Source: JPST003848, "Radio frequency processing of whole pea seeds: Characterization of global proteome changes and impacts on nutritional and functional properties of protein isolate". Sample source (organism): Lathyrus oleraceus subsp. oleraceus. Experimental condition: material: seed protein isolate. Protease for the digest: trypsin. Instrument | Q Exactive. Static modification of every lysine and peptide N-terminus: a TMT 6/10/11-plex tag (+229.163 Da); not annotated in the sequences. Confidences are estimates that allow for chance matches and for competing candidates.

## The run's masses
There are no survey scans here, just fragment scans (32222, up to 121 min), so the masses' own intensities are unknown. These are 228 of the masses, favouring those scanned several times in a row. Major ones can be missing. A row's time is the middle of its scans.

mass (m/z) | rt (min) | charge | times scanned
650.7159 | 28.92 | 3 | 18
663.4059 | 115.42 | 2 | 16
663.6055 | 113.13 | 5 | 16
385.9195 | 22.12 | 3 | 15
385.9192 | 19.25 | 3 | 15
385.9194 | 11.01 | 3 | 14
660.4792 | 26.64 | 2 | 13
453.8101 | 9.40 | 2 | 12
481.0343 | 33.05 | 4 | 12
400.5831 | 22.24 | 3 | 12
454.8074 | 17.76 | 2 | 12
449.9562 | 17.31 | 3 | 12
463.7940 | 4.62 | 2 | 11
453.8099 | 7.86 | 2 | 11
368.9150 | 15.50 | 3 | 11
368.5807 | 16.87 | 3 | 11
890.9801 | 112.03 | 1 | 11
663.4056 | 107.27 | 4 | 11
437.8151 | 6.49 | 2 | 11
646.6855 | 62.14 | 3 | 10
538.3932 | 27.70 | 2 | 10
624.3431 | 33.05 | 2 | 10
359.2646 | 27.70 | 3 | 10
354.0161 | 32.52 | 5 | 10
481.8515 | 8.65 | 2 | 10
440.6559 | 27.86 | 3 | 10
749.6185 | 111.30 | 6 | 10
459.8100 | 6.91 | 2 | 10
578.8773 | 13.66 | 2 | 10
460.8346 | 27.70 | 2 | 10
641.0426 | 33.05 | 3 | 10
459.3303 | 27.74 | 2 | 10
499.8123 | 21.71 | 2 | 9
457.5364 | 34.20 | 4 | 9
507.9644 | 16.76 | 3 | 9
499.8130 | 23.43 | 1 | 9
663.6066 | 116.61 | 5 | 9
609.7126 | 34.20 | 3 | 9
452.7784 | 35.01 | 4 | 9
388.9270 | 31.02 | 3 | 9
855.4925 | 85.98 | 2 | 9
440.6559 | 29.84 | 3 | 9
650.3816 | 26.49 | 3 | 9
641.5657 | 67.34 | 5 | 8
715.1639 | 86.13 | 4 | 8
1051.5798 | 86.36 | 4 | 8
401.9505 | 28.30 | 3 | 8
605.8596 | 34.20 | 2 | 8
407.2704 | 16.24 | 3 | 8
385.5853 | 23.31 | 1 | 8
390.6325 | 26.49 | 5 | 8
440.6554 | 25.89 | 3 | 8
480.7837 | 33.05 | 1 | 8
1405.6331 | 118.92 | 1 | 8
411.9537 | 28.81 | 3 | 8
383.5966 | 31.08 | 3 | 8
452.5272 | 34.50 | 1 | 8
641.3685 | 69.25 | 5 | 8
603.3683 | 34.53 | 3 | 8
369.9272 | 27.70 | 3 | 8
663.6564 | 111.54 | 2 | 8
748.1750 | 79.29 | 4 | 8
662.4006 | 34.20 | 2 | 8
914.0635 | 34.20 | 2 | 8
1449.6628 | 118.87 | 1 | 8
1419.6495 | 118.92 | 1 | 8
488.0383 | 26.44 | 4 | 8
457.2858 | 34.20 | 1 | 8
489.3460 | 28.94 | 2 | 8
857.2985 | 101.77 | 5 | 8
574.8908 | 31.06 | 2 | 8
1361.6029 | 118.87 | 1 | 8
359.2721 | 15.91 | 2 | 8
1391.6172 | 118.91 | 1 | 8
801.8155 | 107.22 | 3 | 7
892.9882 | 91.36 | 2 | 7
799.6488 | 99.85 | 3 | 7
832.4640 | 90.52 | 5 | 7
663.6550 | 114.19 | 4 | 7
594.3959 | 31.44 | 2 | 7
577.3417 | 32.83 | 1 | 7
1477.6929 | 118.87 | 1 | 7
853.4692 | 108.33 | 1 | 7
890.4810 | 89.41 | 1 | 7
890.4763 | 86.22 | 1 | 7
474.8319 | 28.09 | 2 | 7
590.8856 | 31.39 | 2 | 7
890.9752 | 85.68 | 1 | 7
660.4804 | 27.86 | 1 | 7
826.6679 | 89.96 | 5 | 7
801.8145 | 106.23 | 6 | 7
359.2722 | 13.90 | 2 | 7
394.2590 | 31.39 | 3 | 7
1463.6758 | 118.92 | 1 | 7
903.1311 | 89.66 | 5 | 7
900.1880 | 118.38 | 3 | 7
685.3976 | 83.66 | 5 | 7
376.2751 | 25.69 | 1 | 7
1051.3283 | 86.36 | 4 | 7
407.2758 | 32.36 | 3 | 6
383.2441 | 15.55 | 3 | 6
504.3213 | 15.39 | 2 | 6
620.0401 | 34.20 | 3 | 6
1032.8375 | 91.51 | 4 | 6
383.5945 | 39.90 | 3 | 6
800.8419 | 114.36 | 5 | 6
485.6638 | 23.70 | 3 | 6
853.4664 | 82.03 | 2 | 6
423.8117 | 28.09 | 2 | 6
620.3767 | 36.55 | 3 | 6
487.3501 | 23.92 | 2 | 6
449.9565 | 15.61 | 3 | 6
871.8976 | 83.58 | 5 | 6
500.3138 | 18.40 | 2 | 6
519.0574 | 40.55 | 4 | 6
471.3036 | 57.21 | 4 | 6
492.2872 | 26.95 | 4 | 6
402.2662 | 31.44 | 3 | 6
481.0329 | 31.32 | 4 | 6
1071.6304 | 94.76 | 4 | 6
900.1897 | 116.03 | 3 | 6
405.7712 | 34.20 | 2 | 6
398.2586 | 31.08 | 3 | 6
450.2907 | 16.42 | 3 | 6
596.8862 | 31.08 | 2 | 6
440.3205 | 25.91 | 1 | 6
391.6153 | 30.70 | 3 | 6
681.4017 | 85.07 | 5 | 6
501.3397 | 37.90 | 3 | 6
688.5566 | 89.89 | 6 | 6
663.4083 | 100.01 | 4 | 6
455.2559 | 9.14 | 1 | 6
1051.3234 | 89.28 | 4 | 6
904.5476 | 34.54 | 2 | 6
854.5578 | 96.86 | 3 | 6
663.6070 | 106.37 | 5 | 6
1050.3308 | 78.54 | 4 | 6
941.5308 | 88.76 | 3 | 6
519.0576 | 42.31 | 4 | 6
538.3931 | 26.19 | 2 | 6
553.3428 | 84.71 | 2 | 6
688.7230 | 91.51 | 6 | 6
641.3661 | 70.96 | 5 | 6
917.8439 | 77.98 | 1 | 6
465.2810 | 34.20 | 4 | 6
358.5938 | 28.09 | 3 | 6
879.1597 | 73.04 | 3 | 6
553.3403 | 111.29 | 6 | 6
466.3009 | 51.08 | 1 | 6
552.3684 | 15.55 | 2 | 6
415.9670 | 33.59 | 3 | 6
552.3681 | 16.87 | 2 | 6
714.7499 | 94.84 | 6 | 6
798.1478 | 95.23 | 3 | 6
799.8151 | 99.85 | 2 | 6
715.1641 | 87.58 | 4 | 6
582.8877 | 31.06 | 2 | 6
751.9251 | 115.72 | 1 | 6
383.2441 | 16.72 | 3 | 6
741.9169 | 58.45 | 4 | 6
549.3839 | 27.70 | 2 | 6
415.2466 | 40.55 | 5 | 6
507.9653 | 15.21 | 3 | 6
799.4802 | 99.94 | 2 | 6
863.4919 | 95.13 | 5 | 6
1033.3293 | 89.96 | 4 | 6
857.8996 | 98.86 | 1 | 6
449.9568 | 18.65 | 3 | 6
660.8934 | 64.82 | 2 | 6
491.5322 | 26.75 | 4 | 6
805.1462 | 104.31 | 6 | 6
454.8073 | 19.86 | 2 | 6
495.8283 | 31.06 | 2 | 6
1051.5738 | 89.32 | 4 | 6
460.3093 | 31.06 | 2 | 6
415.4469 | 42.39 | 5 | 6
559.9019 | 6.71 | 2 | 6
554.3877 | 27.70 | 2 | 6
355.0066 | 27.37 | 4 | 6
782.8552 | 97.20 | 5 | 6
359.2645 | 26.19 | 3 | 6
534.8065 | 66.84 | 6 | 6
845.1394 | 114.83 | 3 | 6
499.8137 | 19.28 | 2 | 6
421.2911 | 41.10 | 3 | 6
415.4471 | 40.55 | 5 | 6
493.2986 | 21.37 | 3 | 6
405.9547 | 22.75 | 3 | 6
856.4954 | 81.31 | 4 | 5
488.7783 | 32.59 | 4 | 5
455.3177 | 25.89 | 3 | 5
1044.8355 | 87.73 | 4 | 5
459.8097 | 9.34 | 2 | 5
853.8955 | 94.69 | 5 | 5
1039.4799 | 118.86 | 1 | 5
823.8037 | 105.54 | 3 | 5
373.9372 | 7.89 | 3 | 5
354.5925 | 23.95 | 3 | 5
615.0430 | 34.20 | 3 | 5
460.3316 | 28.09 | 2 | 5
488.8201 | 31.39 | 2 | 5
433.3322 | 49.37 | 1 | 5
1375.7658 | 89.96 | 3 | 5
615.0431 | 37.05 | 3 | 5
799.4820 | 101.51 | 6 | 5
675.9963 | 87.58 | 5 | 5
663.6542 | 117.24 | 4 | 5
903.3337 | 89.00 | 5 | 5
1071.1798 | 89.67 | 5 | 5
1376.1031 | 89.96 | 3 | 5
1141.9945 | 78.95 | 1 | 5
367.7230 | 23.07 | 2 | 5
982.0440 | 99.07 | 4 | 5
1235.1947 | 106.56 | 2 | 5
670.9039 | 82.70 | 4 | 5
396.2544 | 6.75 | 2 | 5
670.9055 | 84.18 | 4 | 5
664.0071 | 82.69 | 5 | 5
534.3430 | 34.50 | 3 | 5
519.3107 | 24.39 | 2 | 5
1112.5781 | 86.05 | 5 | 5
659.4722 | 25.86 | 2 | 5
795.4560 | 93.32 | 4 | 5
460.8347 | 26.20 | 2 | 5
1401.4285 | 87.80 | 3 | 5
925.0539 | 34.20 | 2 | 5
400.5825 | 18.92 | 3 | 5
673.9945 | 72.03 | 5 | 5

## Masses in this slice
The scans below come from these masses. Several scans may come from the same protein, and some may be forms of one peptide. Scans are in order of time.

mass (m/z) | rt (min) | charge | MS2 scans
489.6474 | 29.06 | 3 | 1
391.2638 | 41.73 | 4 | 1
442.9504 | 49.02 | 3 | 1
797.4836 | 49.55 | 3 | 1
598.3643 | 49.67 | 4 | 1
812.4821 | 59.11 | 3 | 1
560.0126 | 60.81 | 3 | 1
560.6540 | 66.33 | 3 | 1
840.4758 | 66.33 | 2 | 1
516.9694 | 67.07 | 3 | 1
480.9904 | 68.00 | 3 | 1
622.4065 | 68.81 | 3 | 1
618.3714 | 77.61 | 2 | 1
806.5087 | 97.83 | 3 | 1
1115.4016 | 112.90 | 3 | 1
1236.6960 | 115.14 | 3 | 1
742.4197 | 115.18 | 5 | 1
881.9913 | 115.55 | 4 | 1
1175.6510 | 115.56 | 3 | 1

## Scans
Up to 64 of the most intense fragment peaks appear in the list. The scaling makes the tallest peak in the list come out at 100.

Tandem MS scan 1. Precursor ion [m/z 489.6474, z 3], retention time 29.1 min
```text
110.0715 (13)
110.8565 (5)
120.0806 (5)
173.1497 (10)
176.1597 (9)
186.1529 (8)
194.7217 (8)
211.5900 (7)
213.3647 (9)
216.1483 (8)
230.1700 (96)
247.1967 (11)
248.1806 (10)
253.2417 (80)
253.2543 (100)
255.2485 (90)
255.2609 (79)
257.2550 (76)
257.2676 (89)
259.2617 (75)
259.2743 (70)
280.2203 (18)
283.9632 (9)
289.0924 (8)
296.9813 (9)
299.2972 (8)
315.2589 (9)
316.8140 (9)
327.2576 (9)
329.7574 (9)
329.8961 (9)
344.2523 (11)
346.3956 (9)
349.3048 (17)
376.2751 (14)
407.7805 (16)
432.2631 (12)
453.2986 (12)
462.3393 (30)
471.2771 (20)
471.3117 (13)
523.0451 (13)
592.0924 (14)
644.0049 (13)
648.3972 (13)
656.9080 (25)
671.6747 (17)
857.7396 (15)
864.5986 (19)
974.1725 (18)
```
Peak identities: no ion series assigned
Candidate: unassigned

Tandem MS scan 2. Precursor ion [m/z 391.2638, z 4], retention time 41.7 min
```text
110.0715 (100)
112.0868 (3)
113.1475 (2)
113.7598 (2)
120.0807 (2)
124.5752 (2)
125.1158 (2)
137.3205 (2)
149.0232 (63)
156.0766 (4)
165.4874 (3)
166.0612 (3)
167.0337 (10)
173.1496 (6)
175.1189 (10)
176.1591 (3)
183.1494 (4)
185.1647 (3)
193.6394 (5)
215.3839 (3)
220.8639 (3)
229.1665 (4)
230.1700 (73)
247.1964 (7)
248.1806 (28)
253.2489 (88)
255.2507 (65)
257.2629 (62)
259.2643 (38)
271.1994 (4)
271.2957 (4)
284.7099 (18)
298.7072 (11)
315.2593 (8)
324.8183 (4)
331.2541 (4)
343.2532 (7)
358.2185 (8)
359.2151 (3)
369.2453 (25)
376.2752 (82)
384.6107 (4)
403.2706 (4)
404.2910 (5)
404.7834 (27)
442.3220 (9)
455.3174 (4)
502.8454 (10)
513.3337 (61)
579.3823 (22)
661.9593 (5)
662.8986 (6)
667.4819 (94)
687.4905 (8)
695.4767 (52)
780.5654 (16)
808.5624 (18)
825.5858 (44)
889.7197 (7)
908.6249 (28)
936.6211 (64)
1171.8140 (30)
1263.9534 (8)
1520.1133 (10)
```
Peak identities: imm H = 110.07 | a4 = 667.48 | y1 = 376.28 | intact tag = 230.17 | b6 = 936.62 | y2 = 513.33 | b4 = 695.48 | a6 = 908.62 | b5²⁺ = 404.78 | b3-NH3 = 579.38 | b5 = 808.56 | a5 = 780.57 | b3²⁺ = 298.71 | b1²⁺ = 193.64 | imm R-NH3 = 112.09
Candidate: RPLVLQLHK [0.99]
Protein: Dynamin-related protein 5A (KIW84_070718, A0A9D4ZTY5)

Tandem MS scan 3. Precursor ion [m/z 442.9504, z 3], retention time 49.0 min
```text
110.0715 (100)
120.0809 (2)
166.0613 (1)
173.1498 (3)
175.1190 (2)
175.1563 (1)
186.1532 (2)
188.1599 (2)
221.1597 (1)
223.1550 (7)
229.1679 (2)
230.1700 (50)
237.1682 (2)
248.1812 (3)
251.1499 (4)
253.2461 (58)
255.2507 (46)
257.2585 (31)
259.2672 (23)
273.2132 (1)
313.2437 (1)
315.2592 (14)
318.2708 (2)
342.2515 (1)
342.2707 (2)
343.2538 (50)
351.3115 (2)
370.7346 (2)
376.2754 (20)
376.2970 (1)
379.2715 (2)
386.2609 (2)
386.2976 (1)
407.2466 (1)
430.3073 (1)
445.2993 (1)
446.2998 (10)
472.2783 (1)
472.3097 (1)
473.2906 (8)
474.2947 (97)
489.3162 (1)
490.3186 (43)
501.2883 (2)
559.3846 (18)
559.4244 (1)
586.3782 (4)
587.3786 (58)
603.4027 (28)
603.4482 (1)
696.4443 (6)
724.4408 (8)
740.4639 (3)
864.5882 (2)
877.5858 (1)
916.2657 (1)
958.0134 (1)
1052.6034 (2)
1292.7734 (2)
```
Peak identities: imm H = 110.07 | b2 = 474.29 | b3 = 587.38 | intact tag = 230.17 | b1 = 343.25 | y2 = 490.32 | y3 = 603.40 | y1 = 376.28 | a3 = 559.38 | a1 = 315.26 | a2 = 446.30 | b4 = 724.44 | y2-NH3 = 473.29 | IH-CO internal = 223.16 | a4 = 696.44 | IH internal = 251.15 | y3-NH3 = 586.38 | y4 = 740.46 | y4²⁺ = 370.73 | y2-H2O = 472.31
Candidate: LMIHLNK [0.99]
Protein: Plant intracellular Ras-group- LRR protein 1 (KIW84_053441, A0A9D4WV31)

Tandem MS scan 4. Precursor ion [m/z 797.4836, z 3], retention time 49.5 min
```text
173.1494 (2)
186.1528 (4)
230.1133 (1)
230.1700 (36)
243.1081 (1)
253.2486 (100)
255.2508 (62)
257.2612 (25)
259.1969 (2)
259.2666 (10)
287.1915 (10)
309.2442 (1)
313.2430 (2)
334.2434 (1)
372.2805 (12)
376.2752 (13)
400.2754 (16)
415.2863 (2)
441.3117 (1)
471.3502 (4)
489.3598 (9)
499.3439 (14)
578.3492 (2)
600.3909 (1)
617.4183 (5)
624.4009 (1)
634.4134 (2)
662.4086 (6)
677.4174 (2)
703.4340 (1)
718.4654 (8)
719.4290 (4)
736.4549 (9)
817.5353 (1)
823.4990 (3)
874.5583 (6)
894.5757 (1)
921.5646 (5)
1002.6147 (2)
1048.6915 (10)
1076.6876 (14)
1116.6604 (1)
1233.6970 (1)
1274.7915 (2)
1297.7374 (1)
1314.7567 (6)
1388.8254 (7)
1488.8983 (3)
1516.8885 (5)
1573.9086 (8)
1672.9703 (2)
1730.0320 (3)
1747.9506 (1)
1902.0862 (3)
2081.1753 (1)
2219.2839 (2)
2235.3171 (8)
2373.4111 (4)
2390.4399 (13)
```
Peak identities: intact tag = 230.17 | b2 = 400.28 | b3 = 499.34 | b6 = 1076.69 | parent = 2390.44 | y1 = 376.28 | a2 = 372.28 | b1 = 287.19 | a6 = 1048.69 | y2 = 489.36 | b11 = 1573.91 | y4 = 718.47 | b9 = 1388.83 | y10 = 1314.76 | b4 = 662.41 | y6 = 874.56 | b10 = 1516.89 | y3 = 617.42 | a3 = 471.35 | b5 = 719.43 | b14 = 1902.09 | a10 = 1488.90 | b12 = 1672.97 | a4 = 634.41 | a1 = 259.20 | YGK internal = 578.35 | VYGK internal = 677.42 | b8 = 1274.79 | y7 = 1002.61 | y5 = 817.54 | y3-NH3 = 600.39 | y8 = 1116.66 | y10-NH3 = 1297.74
Candidate: GIVYGKPTNQGVTQLK [0.99]
Protein: Ribosomal protein L15 (KIW84_053305, A0A9D4WQ37)

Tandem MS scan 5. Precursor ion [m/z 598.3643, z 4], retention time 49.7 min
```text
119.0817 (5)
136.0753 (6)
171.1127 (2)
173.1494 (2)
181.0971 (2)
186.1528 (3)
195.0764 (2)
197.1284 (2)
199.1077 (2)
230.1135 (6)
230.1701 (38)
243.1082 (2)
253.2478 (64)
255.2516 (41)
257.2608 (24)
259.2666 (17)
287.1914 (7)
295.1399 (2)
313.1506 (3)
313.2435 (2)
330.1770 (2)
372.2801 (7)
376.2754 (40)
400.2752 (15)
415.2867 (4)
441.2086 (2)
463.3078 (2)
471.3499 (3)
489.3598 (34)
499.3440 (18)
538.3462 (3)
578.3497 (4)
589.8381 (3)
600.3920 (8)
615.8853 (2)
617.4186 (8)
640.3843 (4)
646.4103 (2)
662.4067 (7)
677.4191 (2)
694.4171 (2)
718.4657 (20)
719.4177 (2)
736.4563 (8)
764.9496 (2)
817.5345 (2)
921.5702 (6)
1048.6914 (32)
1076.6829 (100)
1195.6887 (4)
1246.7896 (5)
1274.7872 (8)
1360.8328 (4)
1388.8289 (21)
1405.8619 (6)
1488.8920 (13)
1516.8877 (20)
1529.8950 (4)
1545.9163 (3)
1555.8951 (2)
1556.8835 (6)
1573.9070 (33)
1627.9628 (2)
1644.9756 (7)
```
Same neutral mass as scan 4, at another charge and at about the same time. Recurring here: scan 4's b9, b10, b11, y1, y2, y3, y4 and y5.
Peak identities: b6 = 1076.68 | y1 = 376.28 | intact tag = 230.17 | y2 = 489.36 | b11 = 1573.91 | a6 = 1048.69 | b9 = 1388.83 | b10 = 1516.89 | y4 = 718.47 | b3 = 499.34 | b2 = 400.28 | a10 = 1488.89 | b8 = 1274.79 | y3-NH3 = 600.39 | y3 = 617.42 | a2 = 372.28 | b4 = 662.41 | b1 = 287.19 | imm Y = 136.08 | TQ internal = 230.11 | b11-NH3 = 1556.88 | a8 = 1246.79 | YGK internal = 578.35 | GK internal = 415.29 | a9 = 1360.83 | a11 = 1545.92 | PTN internal = 313.15 | a3 = 471.35 | b11-H2O = 1555.90 | PTNQ internal = 441.21 | PTN-H2O internal = 295.14 | PT internal = 199.11 | VYGK internal = 677.42 | y5 = 817.53 | NQ internal = 243.11 | PT-CO internal = 171.11 | PT-H2O internal = 181.10
Candidate: GIVYGKPTNQGVTQLK [0.99]
Protein: Ribosomal protein L15 (KIW84_053305, A0A9D4WQ37)

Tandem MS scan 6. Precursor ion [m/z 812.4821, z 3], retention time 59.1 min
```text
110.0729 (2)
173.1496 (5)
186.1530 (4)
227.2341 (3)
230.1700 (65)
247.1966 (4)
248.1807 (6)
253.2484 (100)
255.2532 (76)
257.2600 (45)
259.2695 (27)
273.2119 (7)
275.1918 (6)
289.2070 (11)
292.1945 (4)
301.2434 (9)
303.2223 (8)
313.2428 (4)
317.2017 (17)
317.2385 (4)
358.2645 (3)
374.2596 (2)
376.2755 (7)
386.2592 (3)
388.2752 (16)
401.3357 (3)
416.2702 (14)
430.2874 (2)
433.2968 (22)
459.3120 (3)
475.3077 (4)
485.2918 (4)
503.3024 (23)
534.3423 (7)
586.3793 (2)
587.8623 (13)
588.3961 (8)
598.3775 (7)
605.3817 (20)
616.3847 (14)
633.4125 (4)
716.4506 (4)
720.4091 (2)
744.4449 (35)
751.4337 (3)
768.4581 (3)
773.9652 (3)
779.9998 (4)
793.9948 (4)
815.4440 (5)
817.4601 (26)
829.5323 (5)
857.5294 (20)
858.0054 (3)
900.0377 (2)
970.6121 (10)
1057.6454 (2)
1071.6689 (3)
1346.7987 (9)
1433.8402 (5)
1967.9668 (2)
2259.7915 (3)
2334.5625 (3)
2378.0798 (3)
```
Peak identities: intact tag = 230.17 | y2 = 433.30 | y4 = 605.38 | b1 = 317.20 | y2-NH3 = 416.27 | a1 = 289.21 | y3 = 534.34 | y1 = 376.28 | y1-H2O = 358.26 | b13²⁺ = 858.01 | imm H = 110.07 | y5 = 720.41
Candidate: SSLISLHDHRLLLDATGK with an M+1 precursor [0.80]
Protein: Protein LURP-one-related 15-like (KIW84_076262, A0A9D5A0V6), if the peptide is right

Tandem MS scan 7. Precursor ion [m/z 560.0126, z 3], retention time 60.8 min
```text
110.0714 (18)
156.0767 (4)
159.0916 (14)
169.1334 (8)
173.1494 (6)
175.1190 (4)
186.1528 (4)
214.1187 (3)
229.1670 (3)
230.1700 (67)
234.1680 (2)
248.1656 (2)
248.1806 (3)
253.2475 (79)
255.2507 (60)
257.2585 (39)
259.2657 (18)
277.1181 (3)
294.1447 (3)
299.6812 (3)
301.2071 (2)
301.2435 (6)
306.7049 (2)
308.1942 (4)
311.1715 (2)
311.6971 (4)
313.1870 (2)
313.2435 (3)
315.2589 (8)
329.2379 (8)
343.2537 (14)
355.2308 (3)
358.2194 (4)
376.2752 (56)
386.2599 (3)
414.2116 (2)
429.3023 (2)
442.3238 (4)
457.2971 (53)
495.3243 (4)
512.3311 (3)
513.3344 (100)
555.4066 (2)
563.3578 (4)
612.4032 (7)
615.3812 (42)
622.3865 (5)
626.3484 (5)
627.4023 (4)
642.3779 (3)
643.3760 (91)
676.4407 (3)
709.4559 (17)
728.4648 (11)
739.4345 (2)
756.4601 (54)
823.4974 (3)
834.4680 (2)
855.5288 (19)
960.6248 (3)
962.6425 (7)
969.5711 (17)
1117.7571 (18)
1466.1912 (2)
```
Peak identities: y2 = 513.33 | b3 = 643.38 | intact tag = 230.17 | y1 = 376.28 | b4 = 756.46 | b2 = 457.30 | a3 = 615.38 | b5 = 855.53 | imm H = 110.07 | b6 = 969.57 | y4 = 709.46 | b1 = 343.25 | imm W = 159.09 | a4 = 728.46 | a1 = 315.26 | y3 = 612.40 | b3-NH3 = 626.35 | y2-H2O = 495.32 | VN internal = 214.12 | y5 = 823.50 | y4²⁺ = 355.23 | y3²⁺ = 306.70 | b4-NH3 = 739.43 | a2 = 429.30 | NWL internal = 414.21 | VNP internal = 311.17
Candidate: INWLVNPVHK [0.99]
Protein: Ribosomal protein L15 (KIW84_053305, A0A9D4WQ37)

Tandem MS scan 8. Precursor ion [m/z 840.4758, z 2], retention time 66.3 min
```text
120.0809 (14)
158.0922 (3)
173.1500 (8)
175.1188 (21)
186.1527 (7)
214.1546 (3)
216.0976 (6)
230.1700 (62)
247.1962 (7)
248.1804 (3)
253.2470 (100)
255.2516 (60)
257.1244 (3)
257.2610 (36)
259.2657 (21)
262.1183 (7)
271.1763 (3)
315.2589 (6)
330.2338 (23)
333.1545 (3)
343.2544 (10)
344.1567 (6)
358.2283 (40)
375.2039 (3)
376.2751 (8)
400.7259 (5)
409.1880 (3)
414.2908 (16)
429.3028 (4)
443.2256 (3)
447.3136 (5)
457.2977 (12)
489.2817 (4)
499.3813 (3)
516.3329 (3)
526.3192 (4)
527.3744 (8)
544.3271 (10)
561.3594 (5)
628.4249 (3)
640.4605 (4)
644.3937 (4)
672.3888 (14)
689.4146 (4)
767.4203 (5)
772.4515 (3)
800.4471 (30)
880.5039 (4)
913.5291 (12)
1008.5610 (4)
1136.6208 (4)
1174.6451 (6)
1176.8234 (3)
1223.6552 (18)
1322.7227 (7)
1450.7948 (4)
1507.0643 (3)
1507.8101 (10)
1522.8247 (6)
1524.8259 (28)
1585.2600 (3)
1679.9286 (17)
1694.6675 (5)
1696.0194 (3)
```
Peak identities: intact tag = 230.17 | b1 = 358.23 | b5 = 800.45 | a1 = 330.23 | y1 = 175.12 | y10 = 1223.66 | b4 = 672.39 | imm F = 120.08 | b2 = 457.30 | b6 = 913.53 | b3 = 544.33 | y11 = 1322.72 | b8 = 1174.65 | SQQ internal = 344.16 | y6 = 767.42 | y9 = 1136.62 | b3-H2O = 526.32 | y7 = 880.50 | y8 = 1008.56 | a2 = 429.30 | y4-NH3 = 489.28 | a4 = 644.39 | y2-NH3 = 271.18 | FNF internal = 409.19 | y1-NH3 = 158.09 | VSQQ internal = 443.23 | IFN internal = 375.20 | NFA internal = 333.15 | a3 = 516.33 | a5 = 772.45
Candidate: QVSQQIFNFAIR [0.99]
Protein: Transmembrane protein (KIW84_072066, A0A9D4VL80)

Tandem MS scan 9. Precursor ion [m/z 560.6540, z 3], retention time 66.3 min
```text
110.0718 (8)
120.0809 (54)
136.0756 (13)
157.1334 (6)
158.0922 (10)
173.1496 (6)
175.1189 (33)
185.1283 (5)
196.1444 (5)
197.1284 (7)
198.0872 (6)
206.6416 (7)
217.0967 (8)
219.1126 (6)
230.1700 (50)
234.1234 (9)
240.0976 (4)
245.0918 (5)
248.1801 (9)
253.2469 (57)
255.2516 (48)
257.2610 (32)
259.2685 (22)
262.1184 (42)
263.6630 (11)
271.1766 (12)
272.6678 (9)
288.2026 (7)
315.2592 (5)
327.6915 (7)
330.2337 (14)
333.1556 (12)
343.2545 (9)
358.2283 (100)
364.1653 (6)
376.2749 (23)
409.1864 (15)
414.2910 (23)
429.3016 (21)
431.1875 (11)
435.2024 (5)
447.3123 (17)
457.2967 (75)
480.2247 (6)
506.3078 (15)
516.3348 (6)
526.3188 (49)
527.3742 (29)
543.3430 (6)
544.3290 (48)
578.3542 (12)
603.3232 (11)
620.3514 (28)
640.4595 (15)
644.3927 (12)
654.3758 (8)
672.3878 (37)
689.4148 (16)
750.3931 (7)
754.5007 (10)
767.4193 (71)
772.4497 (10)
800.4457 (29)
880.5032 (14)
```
Same neutral mass as scan 8, at another charge and at about the same time. Recurring here: scan 8's b1, b2, b3, b4, b5, y1, y6 and y7.
Peak identities: b1 = 358.23 | b2 = 457.30 | y6 = 767.42 | imm F = 120.08 | intact tag = 230.17 | b3-H2O = 526.32 | b3 = 544.33 | FN internal = 262.12 | b4 = 672.39 | y1 = 175.12 | b5 = 800.45 | y5 = 620.35 | a2 = 429.30 | FNF internal = 409.19 | y4 = 506.31 | y7 = 880.50 | a1 = 330.23 | NFA internal = 333.16 | a4 = 644.39 | y2-NH3 = 271.18 | y5-NH3 = 603.32 | y1-NH3 = 158.09 | a5 = 772.45 | FN-CO internal = 234.12 | b4-H2O = 654.38 | y6-NH3 = 750.39 | y2 = 288.20 | FA internal = 219.11 | FNFA internal = 480.22 | AI-CO internal = 157.13 | a3 = 516.33 | AI internal = 185.13
Candidate: QVSQQIFNFAIR [0.99]
Protein: Transmembrane protein (KIW84_072066, A0A9D4VL80)

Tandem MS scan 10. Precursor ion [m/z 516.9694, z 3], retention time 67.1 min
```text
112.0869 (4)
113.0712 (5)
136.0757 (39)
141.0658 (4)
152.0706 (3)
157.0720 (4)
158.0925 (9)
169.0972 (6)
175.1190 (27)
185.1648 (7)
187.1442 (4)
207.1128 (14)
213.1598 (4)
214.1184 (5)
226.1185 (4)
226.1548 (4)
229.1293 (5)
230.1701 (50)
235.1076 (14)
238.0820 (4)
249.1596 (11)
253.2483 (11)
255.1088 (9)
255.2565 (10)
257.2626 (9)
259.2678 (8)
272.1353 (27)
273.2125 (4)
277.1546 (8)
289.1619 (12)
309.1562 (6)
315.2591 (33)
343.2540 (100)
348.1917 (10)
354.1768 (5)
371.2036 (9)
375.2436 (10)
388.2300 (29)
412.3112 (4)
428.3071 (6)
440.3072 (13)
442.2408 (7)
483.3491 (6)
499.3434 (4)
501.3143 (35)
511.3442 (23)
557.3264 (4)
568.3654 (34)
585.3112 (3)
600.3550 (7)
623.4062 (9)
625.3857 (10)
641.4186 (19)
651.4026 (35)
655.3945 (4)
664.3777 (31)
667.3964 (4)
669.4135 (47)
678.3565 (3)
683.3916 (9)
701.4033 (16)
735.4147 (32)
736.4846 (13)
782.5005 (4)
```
Peak identities: b1 = 343.25 | intact tag = 230.17 | y4 = 501.31 | a1 = 315.26 | y3 = 388.23 | y1 = 175.12 | y2-NH3 = 272.14 | y2 = 289.16 | y3-NH3 = 371.20 | y1-NH3 = 158.09 | imm R-NH3 = 112.09
Candidate: LQHPWVGIVNR with an M+1 precursor [0.60]; else LQ[Deamidated]HPWVGIVNR [0.25]
A deamidated peptide is hard to tell from a heavier isotope of the unmodified one.
Protein: a variant or close relative of Dynamin-related protein 5A (KIW84_070718, A0A9D4ZTY5)

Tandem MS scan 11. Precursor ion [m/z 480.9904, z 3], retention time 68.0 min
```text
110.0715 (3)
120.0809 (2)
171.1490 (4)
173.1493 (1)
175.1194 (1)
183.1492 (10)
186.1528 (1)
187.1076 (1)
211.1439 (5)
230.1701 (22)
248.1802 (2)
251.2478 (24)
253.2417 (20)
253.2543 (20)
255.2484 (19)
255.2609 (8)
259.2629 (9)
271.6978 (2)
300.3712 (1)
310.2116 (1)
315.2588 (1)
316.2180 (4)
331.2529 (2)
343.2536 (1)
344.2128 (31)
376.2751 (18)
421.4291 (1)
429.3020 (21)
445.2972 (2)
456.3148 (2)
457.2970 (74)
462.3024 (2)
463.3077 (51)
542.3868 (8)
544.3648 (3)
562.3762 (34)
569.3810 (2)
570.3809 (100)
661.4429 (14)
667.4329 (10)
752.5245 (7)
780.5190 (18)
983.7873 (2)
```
Peak identities: b3 = 570.38 | b2 = 457.30 | y2 = 463.31 | y3 = 562.38 | b1 = 344.21 | intact tag = 230.17 | a2 = 429.30 | b5 = 780.52 | y1 = 376.28 | y4 = 661.44 | LP-CO internal = 183.15 | b4 = 667.43 | a3 = 542.39 | a5 = 752.52 | LP internal = 211.14 | a1 = 316.22 | y3-H2O = 544.36 | y2-H2O = 445.30 | PIV internal = 310.21 | VS internal = 187.11
Candidate: NLLPIVVSK [0.99]
Protein: Transmembrane protein (KIW84_072066, A0A9D4VL80)

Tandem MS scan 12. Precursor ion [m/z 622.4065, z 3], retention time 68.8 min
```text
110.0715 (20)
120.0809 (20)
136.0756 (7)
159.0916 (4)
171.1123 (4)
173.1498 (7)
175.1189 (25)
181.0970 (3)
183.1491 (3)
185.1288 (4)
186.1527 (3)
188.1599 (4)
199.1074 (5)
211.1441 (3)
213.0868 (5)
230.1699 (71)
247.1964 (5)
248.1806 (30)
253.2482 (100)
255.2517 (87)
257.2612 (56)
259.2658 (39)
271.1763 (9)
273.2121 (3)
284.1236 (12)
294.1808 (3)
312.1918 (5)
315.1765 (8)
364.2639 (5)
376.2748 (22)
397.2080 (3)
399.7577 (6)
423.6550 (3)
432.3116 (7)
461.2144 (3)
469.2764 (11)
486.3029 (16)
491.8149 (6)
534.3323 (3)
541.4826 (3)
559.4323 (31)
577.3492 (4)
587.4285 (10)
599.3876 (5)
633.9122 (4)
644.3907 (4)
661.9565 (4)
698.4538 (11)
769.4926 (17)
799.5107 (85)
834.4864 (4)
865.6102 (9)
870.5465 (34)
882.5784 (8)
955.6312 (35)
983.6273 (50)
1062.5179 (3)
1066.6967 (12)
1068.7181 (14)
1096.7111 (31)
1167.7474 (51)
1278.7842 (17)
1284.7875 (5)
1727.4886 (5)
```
Peak identities: b3 = 799.51 | intact tag = 230.17 | b7 = 1167.75 | b5 = 983.63 | a5 = 955.63 | b4 = 870.55 | a1 = 559.43 | b6 = 1096.71 | y1 = 175.12 | y12 = 1278.78 | y7 = 769.49 | y4 = 486.30 | a6 = 1068.72 | y10 = 1066.70 | PDA internal = 284.12 | y6 = 698.45 | y4-NH3 = 469.28 | b1 = 587.43 | y2-NH3 = 271.18 | y8 = 882.58 | y5 = 599.39 | LPT internal = 312.19 | b8²⁺ = 633.91 | PDAL internal = 397.21 | LPT-H2O internal = 294.18
Candidate: KPDALIAVLPTLR [0.99]
Protein: Transmembrane protein (KIW84_072066, A0A9D4VL80)

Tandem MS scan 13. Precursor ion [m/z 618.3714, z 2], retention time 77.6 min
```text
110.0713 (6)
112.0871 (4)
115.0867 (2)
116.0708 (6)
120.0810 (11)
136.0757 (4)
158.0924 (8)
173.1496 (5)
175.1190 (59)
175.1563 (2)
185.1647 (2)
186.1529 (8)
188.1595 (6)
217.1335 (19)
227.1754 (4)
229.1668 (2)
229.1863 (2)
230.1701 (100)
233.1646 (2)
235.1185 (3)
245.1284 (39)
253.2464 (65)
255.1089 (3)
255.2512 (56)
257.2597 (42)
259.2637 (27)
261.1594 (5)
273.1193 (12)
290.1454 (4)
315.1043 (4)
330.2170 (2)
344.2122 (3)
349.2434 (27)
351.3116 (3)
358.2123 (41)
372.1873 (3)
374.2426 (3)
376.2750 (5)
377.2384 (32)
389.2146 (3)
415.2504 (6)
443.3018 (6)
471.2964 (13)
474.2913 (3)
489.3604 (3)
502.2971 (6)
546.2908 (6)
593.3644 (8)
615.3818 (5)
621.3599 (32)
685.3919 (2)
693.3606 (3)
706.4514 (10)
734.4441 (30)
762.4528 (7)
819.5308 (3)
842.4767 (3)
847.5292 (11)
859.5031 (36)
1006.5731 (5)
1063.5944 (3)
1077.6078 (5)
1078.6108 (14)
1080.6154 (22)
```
Peak identities: intact tag = 230.17 | y1 = 175.12 | PFL internal = 358.21 | y7 = 859.50 | b1 = 377.24 | b3 = 621.36 | b4 = 734.44 | a1 = 349.24 | PFLL internal = 471.30 | y2-NH3 = 273.12 | b5 = 847.53 | imm F = 120.08 | a4 = 706.45 | y1-NH3 = 158.09 | a3 = 593.36 | y6 = 762.45 | y4 = 502.30 | y5 = 615.38 | y2 = 290.15 | imm R-NH3 = 112.09 | y3 = 389.21 | y7-NH3 = 842.48 | a5 = 819.53 | b2 = 474.29 | y3-NH3 = 372.19 | FLL internal = 374.24 | PFLLVD internal = 685.39
Candidate: FPFLLVDR [0.99]
Protein: 3-hydroxyacyl-[acyl-carrier-protein] dehydratase (KIW84_072486, A0A9D4VLV9)

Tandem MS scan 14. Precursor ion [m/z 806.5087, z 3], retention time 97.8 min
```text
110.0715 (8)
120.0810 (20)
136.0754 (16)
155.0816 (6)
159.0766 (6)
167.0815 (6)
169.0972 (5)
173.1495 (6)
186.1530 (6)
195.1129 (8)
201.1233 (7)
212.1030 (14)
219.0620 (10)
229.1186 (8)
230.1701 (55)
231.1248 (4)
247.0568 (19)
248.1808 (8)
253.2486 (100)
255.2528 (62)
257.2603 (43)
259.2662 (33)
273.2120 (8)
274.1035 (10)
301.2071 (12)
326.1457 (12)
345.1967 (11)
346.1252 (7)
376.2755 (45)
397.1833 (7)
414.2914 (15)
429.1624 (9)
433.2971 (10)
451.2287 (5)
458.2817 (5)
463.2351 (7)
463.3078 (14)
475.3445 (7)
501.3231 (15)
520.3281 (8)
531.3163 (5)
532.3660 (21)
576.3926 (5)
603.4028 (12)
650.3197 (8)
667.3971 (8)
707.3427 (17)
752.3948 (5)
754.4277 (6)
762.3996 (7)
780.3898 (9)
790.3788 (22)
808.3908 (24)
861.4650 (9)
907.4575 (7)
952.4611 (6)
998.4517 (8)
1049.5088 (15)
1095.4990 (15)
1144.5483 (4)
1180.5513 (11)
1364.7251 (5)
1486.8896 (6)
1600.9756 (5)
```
Peak identities: intact tag = 230.17 | y1 = 376.28 | b1 = 345.20 | b9 = 1486.89 | y3 = 576.39 | b2 = 458.28
Candidate: DILSTIKQELLQSLK with an M+1 precursor [0.35]
Protein: ATP synthase subunit alpha, mitochondrial (ATPA, P05493), if the peptide is right

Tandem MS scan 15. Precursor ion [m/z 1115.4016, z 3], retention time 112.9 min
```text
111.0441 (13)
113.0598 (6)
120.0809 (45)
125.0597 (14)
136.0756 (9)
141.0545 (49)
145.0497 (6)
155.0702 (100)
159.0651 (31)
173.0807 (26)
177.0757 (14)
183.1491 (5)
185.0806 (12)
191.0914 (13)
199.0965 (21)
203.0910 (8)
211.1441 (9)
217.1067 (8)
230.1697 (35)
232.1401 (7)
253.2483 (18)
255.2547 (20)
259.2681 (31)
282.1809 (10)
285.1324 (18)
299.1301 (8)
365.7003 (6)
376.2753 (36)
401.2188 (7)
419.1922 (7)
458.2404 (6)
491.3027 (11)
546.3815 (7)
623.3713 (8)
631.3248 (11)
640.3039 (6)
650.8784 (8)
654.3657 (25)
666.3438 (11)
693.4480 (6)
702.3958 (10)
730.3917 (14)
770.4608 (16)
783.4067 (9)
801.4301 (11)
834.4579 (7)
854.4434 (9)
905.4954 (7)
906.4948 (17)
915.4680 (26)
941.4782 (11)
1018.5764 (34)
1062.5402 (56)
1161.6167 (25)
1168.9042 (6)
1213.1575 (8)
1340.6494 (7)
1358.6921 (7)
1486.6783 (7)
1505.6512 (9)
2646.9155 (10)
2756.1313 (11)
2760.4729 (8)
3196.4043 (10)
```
Peak identities: no ion series assigned
Candidate: not identified

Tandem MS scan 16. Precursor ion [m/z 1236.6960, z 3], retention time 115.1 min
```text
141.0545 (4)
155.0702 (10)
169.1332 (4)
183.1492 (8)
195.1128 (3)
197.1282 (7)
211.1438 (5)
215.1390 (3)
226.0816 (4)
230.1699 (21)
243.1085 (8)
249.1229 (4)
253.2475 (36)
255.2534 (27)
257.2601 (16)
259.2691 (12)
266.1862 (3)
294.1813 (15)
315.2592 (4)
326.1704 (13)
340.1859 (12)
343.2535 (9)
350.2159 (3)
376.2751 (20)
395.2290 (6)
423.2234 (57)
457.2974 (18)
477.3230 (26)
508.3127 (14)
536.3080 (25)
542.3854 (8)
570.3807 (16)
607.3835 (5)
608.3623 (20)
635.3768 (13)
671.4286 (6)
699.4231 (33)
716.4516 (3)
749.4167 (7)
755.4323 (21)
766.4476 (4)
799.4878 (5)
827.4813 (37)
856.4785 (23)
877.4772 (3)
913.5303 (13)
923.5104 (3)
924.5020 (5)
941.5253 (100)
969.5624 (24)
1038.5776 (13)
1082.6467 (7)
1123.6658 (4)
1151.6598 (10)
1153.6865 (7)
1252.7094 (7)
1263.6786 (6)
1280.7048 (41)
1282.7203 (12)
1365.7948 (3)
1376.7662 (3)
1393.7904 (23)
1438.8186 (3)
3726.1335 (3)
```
Peak identities: b6 = 941.53 | PPVE internal = 423.22 | b9 = 1280.70 | b5 = 827.48 | b4 = 699.42 | y2 = 477.32 | PPVEI internal = 536.31 | y6 = 969.56 | b10 = 1393.79 | y5 = 856.48 | intact tag = 230.17 | y4 = 755.43 | y3 = 608.36 | y1 = 376.28 | b2 = 457.30 | b3 = 570.38 | PPV internal = 294.18 | PPVEIV internal = 635.38 | PVE internal = 326.17 | a6 = 913.53 | b7 = 1038.58 | y9 = 1282.72 | PLE internal = 340.19 | b8 = 1151.66 | b1 = 343.25 | a3 = 542.39 | PL-CO internal = 183.15 | QN internal = 243.11 | a9 = 1252.71 | PV internal = 197.13 | y7 = 1082.65 | y8 = 1153.69 | b9-NH3 = 1263.68 | a4 = 671.43 | a5 = 799.49 | b6-NH3 = 924.50 | PL internal = 211.14 | PV-CO internal = 169.13 | a8 = 1123.67 | TF internal = 249.12 | a1 = 315.26 | a10 = 1365.79 | y11 = 1438.82 | PP internal = 195.11 | b10-NH3 = 1376.77 | LT internal = 215.14 | b6-H2O = 923.51
Candidate: LNLEQNPLELPPVEIVNQGVEAILTFMTK [0.99]
Protein: Plant intracellular Ras-group- LRR protein 1 (KIW84_053441, A0A9D4WV31)

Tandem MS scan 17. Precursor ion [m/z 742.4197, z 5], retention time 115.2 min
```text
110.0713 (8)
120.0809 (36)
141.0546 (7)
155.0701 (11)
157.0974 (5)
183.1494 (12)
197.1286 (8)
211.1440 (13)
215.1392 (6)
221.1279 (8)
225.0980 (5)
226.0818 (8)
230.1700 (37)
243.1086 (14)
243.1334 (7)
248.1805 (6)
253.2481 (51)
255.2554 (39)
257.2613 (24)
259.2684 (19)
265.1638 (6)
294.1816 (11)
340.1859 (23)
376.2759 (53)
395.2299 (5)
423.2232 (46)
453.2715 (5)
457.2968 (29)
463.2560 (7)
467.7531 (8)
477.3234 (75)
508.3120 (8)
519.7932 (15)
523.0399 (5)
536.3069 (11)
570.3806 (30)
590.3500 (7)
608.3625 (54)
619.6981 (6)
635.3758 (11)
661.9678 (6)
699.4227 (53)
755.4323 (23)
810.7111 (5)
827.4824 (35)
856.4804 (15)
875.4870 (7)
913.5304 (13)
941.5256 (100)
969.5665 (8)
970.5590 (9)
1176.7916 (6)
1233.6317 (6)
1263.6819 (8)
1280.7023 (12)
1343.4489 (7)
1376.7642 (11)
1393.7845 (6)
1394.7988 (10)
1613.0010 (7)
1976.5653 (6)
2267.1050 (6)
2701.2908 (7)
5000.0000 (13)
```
The same neutral mass as scan 16, at another charge and at about the same time. Recurring here: that scan's b9, b10, y1, y2, y3, y4, y5 and y6.
Peak identities: b6 = 941.53 | y2 = 477.32 | y3 = 608.36 | b4 = 699.42 | y1 = 376.28 | PPVE internal = 423.22 | intact tag = 230.17 | imm F = 120.08 | b5 = 827.48 | b3 = 570.38 | b2 = 457.30 | y4 = 755.43 | PLE internal = 340.19 | y5 = 856.48 | QN internal = 243.11 | a6 = 913.53 | PL internal = 211.14 | b9 = 1280.70 | PL-CO internal = 183.15 | b10-NH3 = 1376.76 | PPVEIV internal = 635.38 | PPVEI internal = 536.31 | PPV internal = 294.18 | b10 13C = 1394.80 | y6 = 969.57 | b9-NH3 = 1263.68 | PV internal = 197.13 | y3-H2O = 590.35 | LE internal = 243.13 | b10 = 1393.78 | LT internal = 215.14 | PLEL internal = 453.27 | GV internal = 157.10
Candidate: LNLEQNPLELPPVEIVNQGVEAILTFMTK [0.90]
Protein: Plant intracellular Ras-group- LRR protein 1 (KIW84_053441, A0A9D4WV31)

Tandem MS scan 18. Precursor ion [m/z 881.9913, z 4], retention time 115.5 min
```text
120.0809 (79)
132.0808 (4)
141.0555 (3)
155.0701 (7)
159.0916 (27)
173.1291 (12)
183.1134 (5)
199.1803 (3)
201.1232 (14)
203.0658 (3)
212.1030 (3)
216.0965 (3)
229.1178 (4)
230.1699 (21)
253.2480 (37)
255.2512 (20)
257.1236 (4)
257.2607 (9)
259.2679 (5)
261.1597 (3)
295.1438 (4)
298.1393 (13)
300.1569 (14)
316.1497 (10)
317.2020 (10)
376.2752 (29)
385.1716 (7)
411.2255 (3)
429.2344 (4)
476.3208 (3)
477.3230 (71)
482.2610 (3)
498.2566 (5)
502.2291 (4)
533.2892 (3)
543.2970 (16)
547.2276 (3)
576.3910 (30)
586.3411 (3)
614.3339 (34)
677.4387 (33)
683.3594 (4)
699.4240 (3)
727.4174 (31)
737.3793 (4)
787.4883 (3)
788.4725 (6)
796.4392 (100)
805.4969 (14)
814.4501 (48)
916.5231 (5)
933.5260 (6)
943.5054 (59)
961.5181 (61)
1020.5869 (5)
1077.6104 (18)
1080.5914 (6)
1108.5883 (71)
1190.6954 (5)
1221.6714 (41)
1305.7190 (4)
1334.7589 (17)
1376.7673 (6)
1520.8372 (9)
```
Peak identities: b6-H2O = 796.44 | imm F = 120.08 | y2 = 477.32 | b8 = 1108.59 | b7 = 961.52 | b7-H2O = 943.51 | b6 = 814.45 | b9 = 1221.67 | b4 = 614.33 | y4 = 677.44 | b5 = 727.42 | y3 = 576.39 | y1 = 376.28 | imm W = 159.09 | intact tag = 230.17 | y8 = 1077.61 | b10 = 1334.76 | b3 = 543.30 | LAD internal = 300.16 | LS internal = 201.12 | y5 = 805.50 | PEA internal = 298.14 | LS-CO internal = 173.13 | SLD internal = 316.15 | b1 = 317.20 | b11 = 1520.84 | y11 = 1376.77 | y5-NH3 = 788.47 | a7 = 933.53 | a8 = 1080.59 | y6-NH3 = 916.52 | y7 = 1020.59 | y9 = 1190.70 | PEALS internal = 498.26 | LS-H2O internal = 183.11 | LDSI internal = 429.23 | LD internal = 229.12 | y10 = 1305.72 | WSLD internal = 502.23 | FF internal = 295.14 | QQ internal = 257.12 | SQ internal = 216.10 | PEAL internal = 411.23 | FL internal = 261.16 | a5 = 699.42 | DS internal = 203.07 | a4 = 586.34 | y5-H2O = 787.49
Candidate: SPEALSFFLLWSLDSILADLGSQQTVTK [0.99]
Protein: Transmembrane protein (KIW84_072066, A0A9D4VL80)

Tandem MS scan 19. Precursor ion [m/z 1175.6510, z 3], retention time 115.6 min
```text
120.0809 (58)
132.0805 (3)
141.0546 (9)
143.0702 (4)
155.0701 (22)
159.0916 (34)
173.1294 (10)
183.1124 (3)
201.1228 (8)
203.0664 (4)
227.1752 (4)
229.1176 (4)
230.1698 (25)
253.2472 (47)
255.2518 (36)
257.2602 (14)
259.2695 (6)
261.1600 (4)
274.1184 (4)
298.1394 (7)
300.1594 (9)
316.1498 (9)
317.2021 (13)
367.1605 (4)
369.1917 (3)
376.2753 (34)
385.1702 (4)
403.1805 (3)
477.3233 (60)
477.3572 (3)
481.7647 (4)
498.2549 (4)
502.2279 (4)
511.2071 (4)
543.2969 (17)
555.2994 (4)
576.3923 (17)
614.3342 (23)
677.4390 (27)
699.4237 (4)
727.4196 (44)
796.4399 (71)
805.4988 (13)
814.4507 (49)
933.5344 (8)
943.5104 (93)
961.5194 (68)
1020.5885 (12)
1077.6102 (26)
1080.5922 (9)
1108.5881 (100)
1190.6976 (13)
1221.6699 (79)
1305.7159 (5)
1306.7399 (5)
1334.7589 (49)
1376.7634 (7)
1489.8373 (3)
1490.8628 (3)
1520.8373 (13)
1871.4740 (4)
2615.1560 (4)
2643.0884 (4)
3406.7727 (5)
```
The same neutral mass as scan 18, in a different charge state and at about the same time. Shared peaks include scan 18's y3, y4, y5, y7, y8, y9, y10 and y11.
Peak identities: b8 = 1108.59 | b7-H2O = 943.51 | b9 = 1221.67 | b6-H2O = 796.44 | b7 = 961.52 | y2 = 477.32 | imm F = 120.08 | b10 = 1334.76 | b6 = 814.45 | b5 = 727.42 | y1 = 376.28 | imm W = 159.09 | y4 = 677.44 | y8 = 1077.61 | intact tag = 230.17 | b4 = 614.33 | b3 = 543.30 | y3 = 576.39 | b11 = 1520.84 | b1 = 317.20 | y5 = 805.50 | y9 = 1190.70 | y7 = 1020.59 | LS-CO internal = 173.13 | a8 = 1080.59 | SLD internal = 316.15 | LS internal = 201.12 | y11 = 1376.76 | PEA internal = 298.14 | y10 = 1305.72 | LD internal = 229.12 | FL internal = 261.16 | WSLD internal = 502.23 | WS internal = 274.12 | PEALS internal = 498.25 | a5 = 699.42 | DS internal = 203.07 | LL internal = 227.18 | SLDS internal = 403.18 | LS-H2O internal = 183.11 | y12 = 1489.84
Candidate: SPEALSFFLLWSLDSILADLGSQQTVTK [0.99]
Protein: Transmembrane protein (KIW84_072066, A0A9D4VL80)

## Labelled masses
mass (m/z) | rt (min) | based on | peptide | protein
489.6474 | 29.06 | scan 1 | no label | -
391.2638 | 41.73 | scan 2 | RPLVLQLHK | Dynamin-related protein 5A (A0A9D4ZTY5)
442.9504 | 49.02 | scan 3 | LMIHLNK | Plant intracellular Ras-group- LRR protein 1 (A0A9D4WV31)
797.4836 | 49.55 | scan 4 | GIVYGKPTNQGVTQLK | Ribosomal protein L15 (A0A9D4WQ37)
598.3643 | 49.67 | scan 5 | GIVYGKPTNQGVTQLK | Ribosomal protein L15 (A0A9D4WQ37)
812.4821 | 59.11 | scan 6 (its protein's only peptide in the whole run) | SSLISLHDHRLLLDATGK with an M+1 precursor (uncertain) | Protein LURP-one-related 15-like (A0A9D5A0V6), if the peptide is right (rests on one peptide)
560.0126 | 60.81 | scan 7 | INWLVNPVHK | Ribosomal protein L15 (A0A9D4WQ37)
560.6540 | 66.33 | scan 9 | QVSQQIFNFAIR | Transmembrane protein (A0A9D4VL80)
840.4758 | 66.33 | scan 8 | QVSQQIFNFAIR | Transmembrane protein (A0A9D4VL80)
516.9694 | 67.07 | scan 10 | LQHPWVGIVNR with an M+1 precursor (uncertain) | a variant or close relative of Dynamin-related protein 5A (A0A9D4ZTY5)
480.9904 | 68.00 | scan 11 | NLLPIVVSK | Transmembrane protein (A0A9D4VL80)
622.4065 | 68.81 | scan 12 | KPDALIAVLPTLR | Transmembrane protein (A0A9D4VL80)
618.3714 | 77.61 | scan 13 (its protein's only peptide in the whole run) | FPFLLVDR | 3-hydroxyacyl-[acyl-carrier-protein] dehydratase (A0A9D4VLV9) (rests on one peptide)
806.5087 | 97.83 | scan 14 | DILSTIKQELLQSLK with an M+1 precursor (only a guess) | ATPA, if the peptide is right
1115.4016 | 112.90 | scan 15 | no label | -
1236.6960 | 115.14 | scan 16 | LNLEQNPLELPPVEIVNQGVEAILTFMTK | Plant intracellular Ras-group- LRR protein 1 (A0A9D4WV31)
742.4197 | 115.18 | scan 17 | LNLEQNPLELPPVEIVNQGVEAILTFMTK | Plant intracellular Ras-group- LRR protein 1 (A0A9D4WV31)
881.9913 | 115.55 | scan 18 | SPEALSFFLLWSLDSILADLGSQQTVTK | Transmembrane protein (A0A9D4VL80)
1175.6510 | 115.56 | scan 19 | SPEALSFFLLWSLDSILADLGSQQTVTK | Transmembrane protein (A0A9D4VL80)

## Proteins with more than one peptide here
- Scans 2 and 10: 2 peptides of Dynamin-related protein 5A (KIW84_070718, A0A9D4ZTY5) or of its close relatives.
- Scans 3, 16 and 17: 2 peptides of Plant intracellular Ras-group- LRR protein 1 (KIW84_053441, A0A9D4WV31). These scans cover residues 334-340 and 428-456 of its 522 residues.
- Scans 4, 5 and 7: 2 peptides of Ribosomal protein L15 (KIW84_053305, A0A9D4WQ37). These scans cover residues 105-120 and 175-184 of its 231 residues.
- Scans 8, 9, 11, 12, 18 and 19: 4 peptides of Transmembrane protein (KIW84_072066, A0A9D4VL80). These scans cover residues 222-249, 277-289, 325-333 and 420-431 of its 580 residues.